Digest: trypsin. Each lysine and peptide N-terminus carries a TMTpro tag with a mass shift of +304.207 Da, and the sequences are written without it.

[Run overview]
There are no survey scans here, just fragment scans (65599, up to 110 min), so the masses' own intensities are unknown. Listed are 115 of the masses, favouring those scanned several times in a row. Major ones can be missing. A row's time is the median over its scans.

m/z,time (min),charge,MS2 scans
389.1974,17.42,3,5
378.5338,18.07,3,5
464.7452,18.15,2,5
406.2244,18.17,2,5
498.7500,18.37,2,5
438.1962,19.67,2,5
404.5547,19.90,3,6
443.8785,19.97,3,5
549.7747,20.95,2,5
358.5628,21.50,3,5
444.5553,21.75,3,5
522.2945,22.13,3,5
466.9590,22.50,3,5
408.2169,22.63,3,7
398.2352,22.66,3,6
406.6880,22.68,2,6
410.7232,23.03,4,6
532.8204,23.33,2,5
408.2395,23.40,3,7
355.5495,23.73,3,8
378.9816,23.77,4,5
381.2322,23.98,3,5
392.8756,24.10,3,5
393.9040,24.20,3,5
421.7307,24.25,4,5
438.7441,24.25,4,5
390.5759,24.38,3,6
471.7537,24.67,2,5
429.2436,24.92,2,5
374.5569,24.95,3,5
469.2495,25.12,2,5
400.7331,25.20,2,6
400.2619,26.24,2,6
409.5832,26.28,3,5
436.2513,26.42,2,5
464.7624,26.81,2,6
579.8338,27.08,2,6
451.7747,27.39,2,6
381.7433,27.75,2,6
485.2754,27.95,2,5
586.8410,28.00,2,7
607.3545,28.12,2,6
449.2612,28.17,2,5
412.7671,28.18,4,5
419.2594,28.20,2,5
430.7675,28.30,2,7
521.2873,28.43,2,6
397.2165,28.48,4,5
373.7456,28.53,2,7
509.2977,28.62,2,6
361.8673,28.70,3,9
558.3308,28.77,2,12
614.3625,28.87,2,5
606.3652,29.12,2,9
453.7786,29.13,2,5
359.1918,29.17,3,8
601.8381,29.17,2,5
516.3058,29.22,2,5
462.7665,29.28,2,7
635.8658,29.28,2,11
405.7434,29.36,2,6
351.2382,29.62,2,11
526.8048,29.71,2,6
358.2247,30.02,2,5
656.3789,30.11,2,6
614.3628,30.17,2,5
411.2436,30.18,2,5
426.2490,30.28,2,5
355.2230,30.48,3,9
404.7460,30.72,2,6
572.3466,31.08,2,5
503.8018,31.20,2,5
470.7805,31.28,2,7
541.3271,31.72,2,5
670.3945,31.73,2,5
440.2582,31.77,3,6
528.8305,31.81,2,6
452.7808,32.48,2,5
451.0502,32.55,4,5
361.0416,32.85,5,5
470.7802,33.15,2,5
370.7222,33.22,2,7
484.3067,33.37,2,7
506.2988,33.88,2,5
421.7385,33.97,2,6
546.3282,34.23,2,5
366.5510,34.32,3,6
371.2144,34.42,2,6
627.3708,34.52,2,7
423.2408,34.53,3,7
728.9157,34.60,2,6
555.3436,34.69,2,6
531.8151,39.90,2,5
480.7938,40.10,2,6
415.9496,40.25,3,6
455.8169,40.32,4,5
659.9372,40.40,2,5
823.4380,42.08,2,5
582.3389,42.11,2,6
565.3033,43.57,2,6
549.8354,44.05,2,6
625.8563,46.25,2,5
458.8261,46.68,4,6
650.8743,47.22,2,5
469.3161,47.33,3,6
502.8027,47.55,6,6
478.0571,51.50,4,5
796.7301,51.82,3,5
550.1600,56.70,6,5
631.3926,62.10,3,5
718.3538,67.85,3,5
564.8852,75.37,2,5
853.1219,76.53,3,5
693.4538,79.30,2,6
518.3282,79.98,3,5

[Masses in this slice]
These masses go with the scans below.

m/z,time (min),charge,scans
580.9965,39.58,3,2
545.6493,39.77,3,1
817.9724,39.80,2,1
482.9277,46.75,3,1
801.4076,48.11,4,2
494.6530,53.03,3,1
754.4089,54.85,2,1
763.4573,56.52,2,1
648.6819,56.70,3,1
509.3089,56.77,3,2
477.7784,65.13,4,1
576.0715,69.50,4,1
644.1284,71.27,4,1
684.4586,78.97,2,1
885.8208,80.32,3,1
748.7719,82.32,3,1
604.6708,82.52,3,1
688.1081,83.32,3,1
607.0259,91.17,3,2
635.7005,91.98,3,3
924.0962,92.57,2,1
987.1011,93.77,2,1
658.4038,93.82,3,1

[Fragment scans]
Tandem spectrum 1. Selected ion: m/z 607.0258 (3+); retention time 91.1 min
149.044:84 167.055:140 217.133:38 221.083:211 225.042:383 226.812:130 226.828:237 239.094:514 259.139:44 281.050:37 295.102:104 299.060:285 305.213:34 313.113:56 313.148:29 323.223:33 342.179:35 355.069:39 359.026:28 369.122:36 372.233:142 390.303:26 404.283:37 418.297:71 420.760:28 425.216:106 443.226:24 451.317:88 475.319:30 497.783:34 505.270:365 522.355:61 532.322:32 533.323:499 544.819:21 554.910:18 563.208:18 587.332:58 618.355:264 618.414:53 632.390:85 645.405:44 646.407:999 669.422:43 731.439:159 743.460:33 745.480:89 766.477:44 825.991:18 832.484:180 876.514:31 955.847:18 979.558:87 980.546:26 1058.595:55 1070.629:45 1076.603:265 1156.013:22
Possible peptides:
- IDLPPFTLIGATTR	99%
Labelled peaks:
  259.139 y2-NH3
  305.213 tag ion
  342.179 int(PPF)
  390.303 a1
  418.297 b1
  443.226 int(PPFT)
  505.270 y5
  533.323 b2
  587.332 y11^2
  618.355 y6
  618.414 a3
  646.407 b3
  731.439 y7
  743.460 b4
  832.484 y8
  979.558 y9
  1058.595 y10-H2O
  1076.603 y10

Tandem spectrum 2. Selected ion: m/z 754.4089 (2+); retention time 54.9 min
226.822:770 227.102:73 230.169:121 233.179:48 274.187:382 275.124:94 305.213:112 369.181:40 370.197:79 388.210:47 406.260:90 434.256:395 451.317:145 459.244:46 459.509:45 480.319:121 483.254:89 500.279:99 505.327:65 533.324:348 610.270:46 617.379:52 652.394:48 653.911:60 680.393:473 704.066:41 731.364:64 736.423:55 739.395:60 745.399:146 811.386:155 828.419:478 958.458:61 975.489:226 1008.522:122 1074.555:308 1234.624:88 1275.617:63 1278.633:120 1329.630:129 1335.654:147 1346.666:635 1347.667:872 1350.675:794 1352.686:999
Possible peptides:
- EVFPGSSPEVR	99%
Labelled peaks:
  274.187 y2
  305.213 tag ion
  406.260 a1
  434.256 b1
  483.254 y4-NH3
  500.279 y4
  505.327 a2
  533.324 b2
  652.394 a3
  680.393 b3
  731.364 y7
  745.399 precursor-H2O^2
  811.386 y8-NH3
  828.419 y8
  958.458 y9-NH3
  975.489 y9
  1008.522 b7
  1074.555 y10
  1234.624 b9

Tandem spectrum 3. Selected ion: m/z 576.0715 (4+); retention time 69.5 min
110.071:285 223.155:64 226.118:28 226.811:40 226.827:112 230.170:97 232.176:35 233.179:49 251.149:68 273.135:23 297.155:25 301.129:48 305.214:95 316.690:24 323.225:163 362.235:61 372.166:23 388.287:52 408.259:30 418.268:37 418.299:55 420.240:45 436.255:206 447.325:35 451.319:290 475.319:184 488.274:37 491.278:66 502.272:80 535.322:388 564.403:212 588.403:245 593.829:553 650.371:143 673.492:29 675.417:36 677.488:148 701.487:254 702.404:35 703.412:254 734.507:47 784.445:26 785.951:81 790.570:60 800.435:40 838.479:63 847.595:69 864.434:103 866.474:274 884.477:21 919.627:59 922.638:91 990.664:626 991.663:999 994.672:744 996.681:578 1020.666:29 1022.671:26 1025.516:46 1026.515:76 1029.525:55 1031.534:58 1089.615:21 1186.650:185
Possible peptides: not identified

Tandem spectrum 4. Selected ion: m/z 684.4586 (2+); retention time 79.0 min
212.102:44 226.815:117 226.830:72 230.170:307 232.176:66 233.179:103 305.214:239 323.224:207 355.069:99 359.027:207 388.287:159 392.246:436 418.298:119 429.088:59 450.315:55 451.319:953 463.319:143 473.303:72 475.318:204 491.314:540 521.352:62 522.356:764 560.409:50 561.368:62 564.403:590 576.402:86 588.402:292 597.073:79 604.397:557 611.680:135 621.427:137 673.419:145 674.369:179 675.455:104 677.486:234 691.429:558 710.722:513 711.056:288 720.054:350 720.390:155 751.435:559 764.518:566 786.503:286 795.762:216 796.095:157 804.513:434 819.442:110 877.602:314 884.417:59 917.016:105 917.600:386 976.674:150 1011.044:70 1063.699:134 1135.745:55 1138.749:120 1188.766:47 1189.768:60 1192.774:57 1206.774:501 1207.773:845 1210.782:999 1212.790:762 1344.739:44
Possible peptides:
- SVLSLIK	60%
- SVISILK	35%
Labelled peaks, assuming the first:
  305.214 tag ion
  392.246 b1
  451.319 y1
  463.319 a2
  473.303 b2-H2O
  491.314 b2
  564.403 y2
  576.402 a3
  604.397 b3
  673.419 b4-H2O
  675.455 precursor-H2O^2
  677.486 y3
  691.429 b4
  764.518 y4
  786.503 b5-H2O
  804.513 b5
  877.602 y5
  917.600 b6
  976.674 y6

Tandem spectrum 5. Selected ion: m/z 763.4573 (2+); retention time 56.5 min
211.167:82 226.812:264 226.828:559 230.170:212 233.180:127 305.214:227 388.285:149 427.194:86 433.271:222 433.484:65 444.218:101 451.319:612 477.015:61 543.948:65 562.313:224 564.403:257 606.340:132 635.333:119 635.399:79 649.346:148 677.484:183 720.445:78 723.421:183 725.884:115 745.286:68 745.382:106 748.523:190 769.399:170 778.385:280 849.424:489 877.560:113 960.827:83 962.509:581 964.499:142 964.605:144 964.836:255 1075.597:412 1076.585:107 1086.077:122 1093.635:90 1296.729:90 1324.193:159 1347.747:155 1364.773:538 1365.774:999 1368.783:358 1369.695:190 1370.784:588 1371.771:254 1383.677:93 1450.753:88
Possible peptides:
- QESEALLK	99%
Labelled peaks:
  305.214 tag ion
  433.271 b1
  451.319 y1
  562.313 b2
  564.403 y2
  649.346 b3
  677.484 y3
  748.523 y4
  778.385 b4
  849.424 b5
  877.560 y5
  962.509 b6
  964.605 y6
  1075.597 b7
  1093.635 y7
Looks chimeric with: TEAYIPPREQIPGEQYKPGDR (4+), giving y4 444.218, b3 606.340, b4 769.399, b7 1076.585, y10 1450.753

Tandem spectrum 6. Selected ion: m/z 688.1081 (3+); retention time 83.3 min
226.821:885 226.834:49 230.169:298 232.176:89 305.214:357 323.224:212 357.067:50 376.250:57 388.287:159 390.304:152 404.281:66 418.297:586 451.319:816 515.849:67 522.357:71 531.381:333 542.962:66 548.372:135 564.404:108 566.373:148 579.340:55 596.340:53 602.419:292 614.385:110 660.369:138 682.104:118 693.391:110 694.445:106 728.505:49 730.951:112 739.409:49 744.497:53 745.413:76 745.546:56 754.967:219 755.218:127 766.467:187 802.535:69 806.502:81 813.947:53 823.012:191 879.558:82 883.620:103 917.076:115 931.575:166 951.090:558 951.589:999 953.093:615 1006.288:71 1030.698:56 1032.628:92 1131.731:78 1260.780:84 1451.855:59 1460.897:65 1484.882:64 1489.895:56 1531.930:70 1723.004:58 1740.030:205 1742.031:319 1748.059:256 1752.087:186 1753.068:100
Possible peptides:
- LIASLETFKK	99%
Labelled peaks:
  305.214 tag ion
  390.304 a1
  418.297 b1
  451.319 y1
  515.849 y3^2
  531.381 b2
  566.373 y4^2
  602.419 b3
  682.104 precursor-H2O^3
  730.951 y7^2
  766.467 y8^2
  802.535 b5
  806.502 b9^2
  823.012 y9^2
  883.620 y2
  931.575 b6
  1030.698 y3
  1032.628 b7
  1131.731 y4
  1260.780 y5
  1460.897 y7
  1531.930 y8

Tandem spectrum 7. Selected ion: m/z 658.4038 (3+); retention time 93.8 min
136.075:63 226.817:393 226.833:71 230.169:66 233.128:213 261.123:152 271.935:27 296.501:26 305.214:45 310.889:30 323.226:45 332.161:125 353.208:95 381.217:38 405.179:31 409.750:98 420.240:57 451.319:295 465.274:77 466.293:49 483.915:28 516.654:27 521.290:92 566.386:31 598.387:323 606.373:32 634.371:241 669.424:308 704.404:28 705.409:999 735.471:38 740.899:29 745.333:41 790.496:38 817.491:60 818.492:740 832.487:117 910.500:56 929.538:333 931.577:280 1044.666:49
Possible peptides:
- DTLAILLPYAFK	99%
Labelled peaks:
  136.075 Imm-Y
  233.128 int(PY-CO)
  261.123 int(PY)
  305.214 tag ion
  332.161 int(PYA)
  420.240 b1
  451.319 y1
  465.274 y5^2
  521.290 b2
  598.387 y2
  606.373 a3
  634.371 b3
  669.424 y3
  705.409 b4
  790.496 a5
  818.492 b5
  832.487 y4
  929.538 y5
  931.577 b6
  1044.666 b7

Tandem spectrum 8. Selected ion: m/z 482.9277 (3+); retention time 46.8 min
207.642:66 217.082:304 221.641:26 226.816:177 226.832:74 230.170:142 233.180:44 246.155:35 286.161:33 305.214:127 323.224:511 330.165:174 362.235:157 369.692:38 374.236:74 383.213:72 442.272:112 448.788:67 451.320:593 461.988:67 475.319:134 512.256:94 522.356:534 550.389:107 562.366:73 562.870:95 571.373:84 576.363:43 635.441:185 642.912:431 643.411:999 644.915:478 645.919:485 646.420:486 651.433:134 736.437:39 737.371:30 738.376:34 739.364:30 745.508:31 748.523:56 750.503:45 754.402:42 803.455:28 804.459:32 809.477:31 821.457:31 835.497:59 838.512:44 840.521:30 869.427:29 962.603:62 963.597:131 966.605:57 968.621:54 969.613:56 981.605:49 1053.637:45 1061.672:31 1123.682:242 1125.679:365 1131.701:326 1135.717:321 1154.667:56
Possible peptides: unidentified

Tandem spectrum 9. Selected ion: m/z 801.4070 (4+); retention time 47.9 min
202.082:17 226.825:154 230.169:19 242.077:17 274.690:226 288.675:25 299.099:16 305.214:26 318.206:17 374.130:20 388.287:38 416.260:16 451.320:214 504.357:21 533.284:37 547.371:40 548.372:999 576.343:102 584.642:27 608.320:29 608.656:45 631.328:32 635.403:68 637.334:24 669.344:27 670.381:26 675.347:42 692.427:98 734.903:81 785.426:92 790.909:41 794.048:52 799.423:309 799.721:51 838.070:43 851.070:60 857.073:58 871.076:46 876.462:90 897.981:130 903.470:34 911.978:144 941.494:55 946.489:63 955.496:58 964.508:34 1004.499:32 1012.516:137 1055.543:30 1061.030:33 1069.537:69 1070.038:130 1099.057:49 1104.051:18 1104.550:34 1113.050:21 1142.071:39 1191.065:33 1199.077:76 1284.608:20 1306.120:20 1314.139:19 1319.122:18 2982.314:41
Possible peptides:
- RDVRPPAGWEEPGASNNSGDNGSPK	99%
Labelled peaks:
  202.082 int(SN)
  274.690 y2^2
  288.675 b2^2
  305.214 tag ion
  318.206 y3^2
  374.130 int(NSGD)
  416.260 b4^2
  451.320 y1
  548.372 y2
  576.343 b2
  584.642 b13^3
  608.320 b14^3
  608.656 b14^3 M+1
  635.403 y3
  637.334 b15^3
  670.381 b9^2
  675.347 b16^3
  692.427 y4
  734.903 b10^2
  790.909 b11-NH3^2
  799.423 b11^2
  799.721 b20^3
  876.462 b13^2
  911.978 b14^2
  946.489 b15-H2O^2
  955.496 b15^2
  1012.516 b16^2
  1061.030 b17-NH3^2
  1069.537 b17^2
  1070.038 b17^2 M+1
  1104.051 b18-H2O^2
  1104.550 b18-NH3^2
  1113.050 b18^2
  1199.077 b20^2
  1284.608 b22^2
  1314.139 y23^2
  1319.122 b23-H2O^2

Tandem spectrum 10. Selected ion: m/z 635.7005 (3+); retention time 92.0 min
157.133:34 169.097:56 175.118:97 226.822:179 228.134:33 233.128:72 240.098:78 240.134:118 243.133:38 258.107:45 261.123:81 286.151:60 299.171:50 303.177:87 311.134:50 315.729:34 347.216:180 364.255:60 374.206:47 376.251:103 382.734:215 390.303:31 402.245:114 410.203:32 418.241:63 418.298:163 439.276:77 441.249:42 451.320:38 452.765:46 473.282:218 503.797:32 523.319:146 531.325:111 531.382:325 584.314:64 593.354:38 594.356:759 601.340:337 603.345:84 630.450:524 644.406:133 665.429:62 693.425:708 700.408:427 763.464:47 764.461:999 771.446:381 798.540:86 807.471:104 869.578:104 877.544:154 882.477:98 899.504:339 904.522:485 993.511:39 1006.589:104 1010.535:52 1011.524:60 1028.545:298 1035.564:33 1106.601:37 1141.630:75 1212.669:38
Possible peptides:
- AFAVAIEQAVQAVQR	99%
Labelled peaks:
  175.118 y1
  228.134 int(VQ)
  240.098 int(EQ-H2O)
  243.133 int(IE)
  258.107 int(EQ)
  286.151 y2-NH3
  299.171 int(QAV)
  303.177 y2
  376.251 b1
  402.245 y3
  473.282 y4
  523.319 b2
  584.314 y5-NH3
  594.356 b3
  601.340 y5
  665.429 a4
  693.425 b4
  700.408 y6
  764.461 b5
  771.446 y7
  877.544 b6
  882.477 y8-NH3
  899.504 y8
  1006.589 b7
  1010.535 y9-H2O
  1011.524 y9-NH3
  1028.545 y9
  1141.630 y10
  1212.669 y11

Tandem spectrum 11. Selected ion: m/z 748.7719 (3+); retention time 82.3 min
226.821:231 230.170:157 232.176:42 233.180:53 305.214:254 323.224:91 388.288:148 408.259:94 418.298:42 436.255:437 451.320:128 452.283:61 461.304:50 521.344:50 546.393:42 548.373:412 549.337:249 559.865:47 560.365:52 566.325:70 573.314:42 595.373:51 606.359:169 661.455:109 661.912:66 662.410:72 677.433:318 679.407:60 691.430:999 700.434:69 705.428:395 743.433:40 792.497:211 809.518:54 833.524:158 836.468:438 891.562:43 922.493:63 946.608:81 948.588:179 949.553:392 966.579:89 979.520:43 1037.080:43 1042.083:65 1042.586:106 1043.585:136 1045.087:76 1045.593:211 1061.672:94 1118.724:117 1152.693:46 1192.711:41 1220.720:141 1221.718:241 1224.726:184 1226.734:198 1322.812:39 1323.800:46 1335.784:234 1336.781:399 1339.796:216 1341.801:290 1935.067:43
Possible peptides:
- FNLQDGFPLVTTKR	99%
Labelled peaks:
  305.214 tag ion
  452.283 b1
  559.865 y7^2
  560.365 y7^2 M+1
  566.325 b2
  661.912 y9^2
  662.410 y9^2 M+1
  679.407 b3
  792.497 y4-NH3
  809.518 y4
  891.562 y5-NH3
  922.493 b5
  979.520 b6
  1118.724 y7
  1322.812 y9
Looks chimeric with: MIGVMIKP (2+), giving y2 548.373, b2 549.337, b3 606.359, y3 661.455, b4 705.428, b5 836.468, y6 948.588, b6 949.553, y7 1061.672

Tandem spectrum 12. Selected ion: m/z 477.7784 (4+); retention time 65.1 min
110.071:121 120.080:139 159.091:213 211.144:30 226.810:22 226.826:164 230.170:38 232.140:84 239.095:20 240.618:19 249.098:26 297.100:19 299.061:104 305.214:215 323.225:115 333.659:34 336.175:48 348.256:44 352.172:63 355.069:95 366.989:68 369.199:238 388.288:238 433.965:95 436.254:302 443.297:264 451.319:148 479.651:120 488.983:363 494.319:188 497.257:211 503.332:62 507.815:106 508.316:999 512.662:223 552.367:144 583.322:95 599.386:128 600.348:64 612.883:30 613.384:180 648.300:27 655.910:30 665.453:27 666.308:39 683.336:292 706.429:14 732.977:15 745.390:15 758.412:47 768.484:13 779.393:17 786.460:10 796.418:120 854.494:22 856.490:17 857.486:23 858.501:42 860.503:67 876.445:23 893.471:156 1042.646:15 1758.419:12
Possible peptides:
- MFKPLWQHGR	99%
Labelled peaks:
  110.071 Imm-H
  120.080 Imm-F
  159.091 Imm-W
  211.144 int(PL)
  232.140 y2
  240.618 y4-NH3^2
  305.214 tag ion
  333.659 y5-NH3^2
  352.172 y3-NH3
  369.199 y3
  436.254 b1
  497.257 y4
  508.316 b3^2
  583.322 b2
  613.384 b5^2
  666.308 y5-NH3
  683.336 y5
  706.429 b6^2
  779.393 y6-NH3
  796.418 y6
  876.445 y7-NH3
  893.471 y7

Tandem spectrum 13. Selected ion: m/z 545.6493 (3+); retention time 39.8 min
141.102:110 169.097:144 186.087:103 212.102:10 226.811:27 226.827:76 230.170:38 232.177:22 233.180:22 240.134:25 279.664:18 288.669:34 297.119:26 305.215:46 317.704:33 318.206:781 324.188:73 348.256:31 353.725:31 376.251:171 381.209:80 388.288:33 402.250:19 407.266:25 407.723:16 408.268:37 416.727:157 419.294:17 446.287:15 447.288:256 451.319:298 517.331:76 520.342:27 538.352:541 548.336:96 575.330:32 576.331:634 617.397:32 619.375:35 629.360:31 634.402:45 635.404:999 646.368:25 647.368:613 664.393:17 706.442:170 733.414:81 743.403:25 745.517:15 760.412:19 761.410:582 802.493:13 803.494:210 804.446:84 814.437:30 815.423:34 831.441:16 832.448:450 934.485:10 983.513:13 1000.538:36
Possible peptides:
- AAEANAPAPSK	99%
Labelled peaks:
  141.102 int(AP-CO)
  169.097 int(AP)
  186.087 int(AN)
  240.134 int(APA)
  305.215 tag ion
  318.206 y3^2
  348.256 a1
  353.725 y4^2
  376.251 b1
  402.250 y5^2
  419.294 a2
  447.288 b2
  451.319 y1
  520.342 y2-H2O
  538.352 y2
  548.336 a3
  576.331 b3
  617.397 y3-H2O
  619.375 a4
  629.360 b4-H2O
  635.404 y3
  647.368 b4
  706.442 y4
  733.414 a5
  743.403 b5-H2O
  761.410 b5
  803.494 y5
  814.437 b6-H2O
  815.423 b6-NH3
  832.448 b6
  983.513 b8-NH3
  1000.538 b8

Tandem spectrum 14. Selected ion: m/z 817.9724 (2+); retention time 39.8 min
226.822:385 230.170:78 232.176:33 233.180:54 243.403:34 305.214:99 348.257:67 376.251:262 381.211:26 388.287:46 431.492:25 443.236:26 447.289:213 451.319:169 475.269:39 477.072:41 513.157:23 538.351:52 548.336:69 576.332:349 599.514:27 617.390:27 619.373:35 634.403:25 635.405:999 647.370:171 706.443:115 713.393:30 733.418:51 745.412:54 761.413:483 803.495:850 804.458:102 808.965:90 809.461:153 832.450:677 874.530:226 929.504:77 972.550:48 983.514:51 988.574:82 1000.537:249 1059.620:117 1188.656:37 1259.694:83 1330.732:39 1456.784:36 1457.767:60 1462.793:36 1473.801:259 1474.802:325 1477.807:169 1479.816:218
Same neutral mass as scan 13, in a different charge state and at about the same time. Shared peaks include scan 13's b5, b6, b8, y1, y2, y3, y4 and y5.
Possible peptides:
- AAEANAPAPSK	99%
Labelled peaks:
  305.214 tag ion
  348.257 a1
  376.251 b1
  447.289 b2
  451.319 y1
  538.351 y2
  548.336 a3
  576.332 b3
  617.390 y3-H2O
  619.373 a4
  635.405 y3
  647.370 b4
  706.443 y4
  733.418 a5
  761.413 b5
  803.495 y5
  804.458 a6
  808.965 precursor-H2O^2
  809.461 precursor-NH3^2
  832.450 b6
  874.530 y6
  929.504 b7
  972.550 a8
  983.514 b8-NH3
  988.574 y7
  1000.537 b8
  1059.620 y8
  1188.656 y9
  1259.694 y10

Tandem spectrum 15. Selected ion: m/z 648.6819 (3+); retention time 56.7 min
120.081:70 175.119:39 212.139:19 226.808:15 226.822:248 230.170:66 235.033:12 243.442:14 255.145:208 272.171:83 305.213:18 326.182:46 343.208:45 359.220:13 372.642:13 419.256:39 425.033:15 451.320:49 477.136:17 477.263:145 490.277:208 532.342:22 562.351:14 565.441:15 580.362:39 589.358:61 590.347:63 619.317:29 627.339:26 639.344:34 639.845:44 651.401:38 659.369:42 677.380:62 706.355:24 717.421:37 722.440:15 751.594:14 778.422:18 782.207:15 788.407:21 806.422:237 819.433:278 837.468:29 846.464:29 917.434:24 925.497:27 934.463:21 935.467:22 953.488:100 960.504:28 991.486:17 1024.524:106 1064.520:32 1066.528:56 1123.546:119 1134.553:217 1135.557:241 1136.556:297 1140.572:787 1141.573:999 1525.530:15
Possible peptides:
- NLGQENFDAAEK	90%
Labelled peaks:
  120.081 Imm-F
  305.213 tag ion
  419.256 b1
  451.320 y1
  532.342 b2
  562.351 y2-H2O
  580.362 y2
  589.358 b3
  651.401 y3
  717.421 b4
  722.440 y4
  837.468 y5
  846.464 b5
  960.504 b6
Looks chimeric with: GDISEFAPR (2+), giving y1 175.119, y2 272.171, y3 343.208, b2 477.263, y4 490.277, b3 590.347, y5 619.317, b4 677.380, y6 706.355, b5 806.422, y7 819.433, y8 934.463, b6 953.488, b7 1024.524

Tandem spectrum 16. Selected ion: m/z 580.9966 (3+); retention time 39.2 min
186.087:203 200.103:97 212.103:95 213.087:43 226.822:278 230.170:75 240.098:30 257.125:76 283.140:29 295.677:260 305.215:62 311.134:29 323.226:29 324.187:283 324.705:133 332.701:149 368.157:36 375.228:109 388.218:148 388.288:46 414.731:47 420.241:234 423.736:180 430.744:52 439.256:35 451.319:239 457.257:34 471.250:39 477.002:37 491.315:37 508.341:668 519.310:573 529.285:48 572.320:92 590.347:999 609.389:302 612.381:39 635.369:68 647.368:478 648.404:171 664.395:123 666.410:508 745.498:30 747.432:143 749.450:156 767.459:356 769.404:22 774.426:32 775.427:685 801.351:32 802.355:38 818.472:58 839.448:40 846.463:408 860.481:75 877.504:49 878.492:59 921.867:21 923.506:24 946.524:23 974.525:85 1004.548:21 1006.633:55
Possible peptides:
- DVAGQAQTGTGK	99%
Labelled peaks:
  186.087 int(GQ)
  200.103 int(QA)
  257.125 int(AGQ)
  305.215 tag ion
  324.705 y4-H2O^2
  375.228 y5-H2O^2
  420.241 b1
  439.256 y6-H2O^2
  451.319 y1
  491.315 a2
  508.341 y2
  519.310 b2
  590.347 b3
  609.389 y3
  647.368 b4
  648.404 y4-H2O
  666.410 y4
  747.432 a5
  749.450 y5-H2O
  767.459 y5
  775.427 b5
  818.472 a6
  846.463 b6
  877.504 y6-H2O
  878.492 y6-NH3
  946.524 a7
  974.525 b7

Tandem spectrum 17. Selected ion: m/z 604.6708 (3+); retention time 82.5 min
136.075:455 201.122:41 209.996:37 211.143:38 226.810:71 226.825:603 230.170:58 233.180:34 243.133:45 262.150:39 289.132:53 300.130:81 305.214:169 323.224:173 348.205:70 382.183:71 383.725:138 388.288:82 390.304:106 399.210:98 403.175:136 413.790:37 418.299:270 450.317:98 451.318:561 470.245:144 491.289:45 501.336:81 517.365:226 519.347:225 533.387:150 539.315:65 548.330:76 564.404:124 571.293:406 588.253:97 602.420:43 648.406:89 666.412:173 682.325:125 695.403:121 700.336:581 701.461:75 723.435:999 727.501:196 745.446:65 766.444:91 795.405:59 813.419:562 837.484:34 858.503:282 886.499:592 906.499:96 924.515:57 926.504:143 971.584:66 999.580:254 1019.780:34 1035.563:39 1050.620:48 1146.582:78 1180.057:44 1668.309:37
Possible peptides:
- LTFGYLLETAHSR	99%
Labelled peaks:
  136.075 Imm-Y
  243.133 int(LE)
  262.150 y2
  305.214 tag ion
  382.183 y3-NH3
  390.304 a1
  399.210 y3
  418.299 b1
  470.245 y4
  501.336 b2-H2O
  519.347 b2
  571.293 y5
  648.406 b3-H2O
  666.412 b3
  682.325 y6-H2O
  700.336 y6
  723.435 b4
  795.405 y7-H2O
  813.419 y7
  858.503 a5
  886.499 b5
  906.499 precursor^2
  926.504 y8
  971.584 a6
  999.580 b6
  1146.582 y10

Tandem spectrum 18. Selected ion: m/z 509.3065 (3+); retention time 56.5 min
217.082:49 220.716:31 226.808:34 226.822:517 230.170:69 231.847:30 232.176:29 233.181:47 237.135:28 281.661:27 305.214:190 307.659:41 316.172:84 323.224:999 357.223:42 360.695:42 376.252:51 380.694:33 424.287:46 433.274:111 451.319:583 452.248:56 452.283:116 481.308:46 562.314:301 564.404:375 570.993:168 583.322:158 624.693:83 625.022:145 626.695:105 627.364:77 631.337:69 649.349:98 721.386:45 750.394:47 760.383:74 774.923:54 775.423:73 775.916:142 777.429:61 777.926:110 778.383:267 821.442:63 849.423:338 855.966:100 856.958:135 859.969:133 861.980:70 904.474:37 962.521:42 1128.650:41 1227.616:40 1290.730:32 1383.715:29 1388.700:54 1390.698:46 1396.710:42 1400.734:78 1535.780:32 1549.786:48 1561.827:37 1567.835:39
The same neutral mass as scan 5, at another charge and at about the same time. Shared peaks include scan 5's b1, b2, b3, b4, b5, b6, y1 and y2.
Possible peptides:
- QESEALLK	99%
Labelled peaks:
  305.214 tag ion
  433.274 b1
  451.319 y1
  562.314 b2
  564.404 y2
  631.337 b3-H2O
  649.349 b3
  750.394 a4
  760.383 b4-H2O
  778.383 b4
  849.423 b5
  962.521 b6

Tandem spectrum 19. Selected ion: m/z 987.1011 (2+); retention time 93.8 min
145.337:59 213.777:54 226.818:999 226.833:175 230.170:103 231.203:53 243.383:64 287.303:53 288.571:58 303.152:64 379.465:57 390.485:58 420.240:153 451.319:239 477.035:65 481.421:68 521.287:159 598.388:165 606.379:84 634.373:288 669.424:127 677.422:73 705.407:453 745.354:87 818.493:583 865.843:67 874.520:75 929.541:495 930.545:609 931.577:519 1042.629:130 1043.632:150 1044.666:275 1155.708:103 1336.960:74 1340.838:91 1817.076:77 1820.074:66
The same neutral mass as scan 7, at another charge and at about the same time. Recurring here: scan 7's b4, b5, b6, b7, y1, y2, y3 and y5.
Possible peptides:
- DTLAILLPYAFK	99%
Labelled peaks:
  420.240 b1
  451.319 y1
  521.287 b2
  598.388 y2
  606.379 a3
  634.373 b3
  669.424 y3
  705.407 b4
  818.493 b5
  929.541 y5
  931.577 b6
  1042.629 y6
  1043.632 y6 M+1
  1044.666 b7
  1155.708 y7

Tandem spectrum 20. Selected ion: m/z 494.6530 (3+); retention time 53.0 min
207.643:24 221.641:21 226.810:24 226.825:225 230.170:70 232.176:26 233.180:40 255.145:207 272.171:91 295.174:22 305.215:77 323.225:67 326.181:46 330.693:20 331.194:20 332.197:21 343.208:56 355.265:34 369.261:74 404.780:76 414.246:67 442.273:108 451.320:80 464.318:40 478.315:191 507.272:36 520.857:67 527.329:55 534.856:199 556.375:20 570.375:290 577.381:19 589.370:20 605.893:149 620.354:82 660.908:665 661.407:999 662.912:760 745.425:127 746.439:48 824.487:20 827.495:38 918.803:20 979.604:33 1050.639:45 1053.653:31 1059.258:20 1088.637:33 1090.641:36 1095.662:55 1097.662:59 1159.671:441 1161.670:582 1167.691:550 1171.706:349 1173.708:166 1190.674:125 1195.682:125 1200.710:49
Possible peptides:
- KAFIAAPR	99%
Labelled peaks:
  255.145 y2-NH3
  272.171 y2
  305.215 tag ion
  326.181 y3-NH3
  332.197 int(AFI)
  343.208 y3
  369.261 b1^2
  404.780 b2^2
  414.246 y4
  478.315 b3^2
  527.329 y5
  534.856 b4^2
  570.375 b5^2
  605.893 b6^2

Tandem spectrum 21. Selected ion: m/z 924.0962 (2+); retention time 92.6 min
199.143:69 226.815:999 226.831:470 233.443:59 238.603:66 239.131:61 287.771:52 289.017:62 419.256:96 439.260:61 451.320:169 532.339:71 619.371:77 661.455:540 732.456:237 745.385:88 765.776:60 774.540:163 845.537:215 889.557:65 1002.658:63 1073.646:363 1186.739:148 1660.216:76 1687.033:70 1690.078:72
Possible peptides:
- NLSLILDIPLK	99%
Labelled peaks:
  419.256 b1
  451.320 y1
  532.339 b2
  619.371 b3
  661.455 y3
  732.456 b4
  774.540 y4
  845.537 b5
  889.557 y5
  1002.658 y6
  1073.646 b7
  1186.739 b8

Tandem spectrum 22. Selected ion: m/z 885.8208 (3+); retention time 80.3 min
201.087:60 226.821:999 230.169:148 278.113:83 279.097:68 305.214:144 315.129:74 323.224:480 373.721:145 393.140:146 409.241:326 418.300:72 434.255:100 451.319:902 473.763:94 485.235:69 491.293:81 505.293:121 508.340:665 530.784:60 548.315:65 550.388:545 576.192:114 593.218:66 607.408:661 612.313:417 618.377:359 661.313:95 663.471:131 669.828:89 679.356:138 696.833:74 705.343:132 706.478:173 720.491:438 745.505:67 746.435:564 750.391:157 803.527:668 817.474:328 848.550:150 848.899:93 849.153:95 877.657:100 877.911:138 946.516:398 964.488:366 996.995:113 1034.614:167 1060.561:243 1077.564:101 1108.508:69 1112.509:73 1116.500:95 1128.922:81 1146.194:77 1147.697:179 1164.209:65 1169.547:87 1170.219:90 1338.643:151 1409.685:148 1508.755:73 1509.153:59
Possible peptides:
- EALQAENYDAVIDAQGLVK	99%
Labelled peaks:
  305.214 tag ion
  315.129 int(AEN)
  393.140 int(NYD)
  434.255 b1
  451.319 y1
  505.293 b2
  550.388 y2
  618.377 b3
  663.471 y3
  720.491 y4
  746.435 b4
  817.474 b5
  848.550 y5
  946.516 b6
  1034.614 y7
  1060.561 b7
  1147.697 y8
  1338.643 b9
  1409.685 b10
  1508.755 b11

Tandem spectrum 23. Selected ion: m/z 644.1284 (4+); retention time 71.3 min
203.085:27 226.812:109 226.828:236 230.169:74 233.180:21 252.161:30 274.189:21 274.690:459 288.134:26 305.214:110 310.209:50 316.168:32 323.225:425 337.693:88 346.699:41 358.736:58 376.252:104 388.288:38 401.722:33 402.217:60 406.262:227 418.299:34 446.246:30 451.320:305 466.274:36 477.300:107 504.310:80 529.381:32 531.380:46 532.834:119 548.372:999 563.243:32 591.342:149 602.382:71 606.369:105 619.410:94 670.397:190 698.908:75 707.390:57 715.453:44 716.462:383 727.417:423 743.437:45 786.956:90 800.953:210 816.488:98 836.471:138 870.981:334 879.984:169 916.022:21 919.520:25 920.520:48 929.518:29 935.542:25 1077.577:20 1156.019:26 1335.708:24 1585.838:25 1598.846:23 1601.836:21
Possible peptides: unidentified

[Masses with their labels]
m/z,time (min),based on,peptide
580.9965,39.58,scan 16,DVAGQAQTGTGK
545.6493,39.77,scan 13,AAEANAPAPSK
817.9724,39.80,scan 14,AAEANAPAPSK
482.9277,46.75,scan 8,unassigned
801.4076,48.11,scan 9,RDVRPPAGWEEPGASNNSGDNGSPK
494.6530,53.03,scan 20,KAFIAAPR
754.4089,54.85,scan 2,EVFPGSSPEVR
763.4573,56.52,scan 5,QESEALLK
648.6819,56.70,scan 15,NLGQENFDAAEK
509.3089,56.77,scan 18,QESEALLK
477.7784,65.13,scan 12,MFKPLWQHGR
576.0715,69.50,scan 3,unassigned
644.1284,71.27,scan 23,unassigned
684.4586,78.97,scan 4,SVLSLIK (I or L uncertain)
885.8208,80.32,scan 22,EALQAENYDAVIDAQGLVK
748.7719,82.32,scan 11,FNLQDGFPLVTTKR
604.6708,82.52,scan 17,LTFGYLLETAHSR
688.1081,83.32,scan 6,LIASLETFKK
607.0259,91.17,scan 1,IDLPPFTLIGATTR
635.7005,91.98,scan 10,AFAVAIEQAVQAVQR
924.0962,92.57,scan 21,NLSLILDIPLK
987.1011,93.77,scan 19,DTLAILLPYAFK
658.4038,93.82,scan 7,DTLAILLPYAFK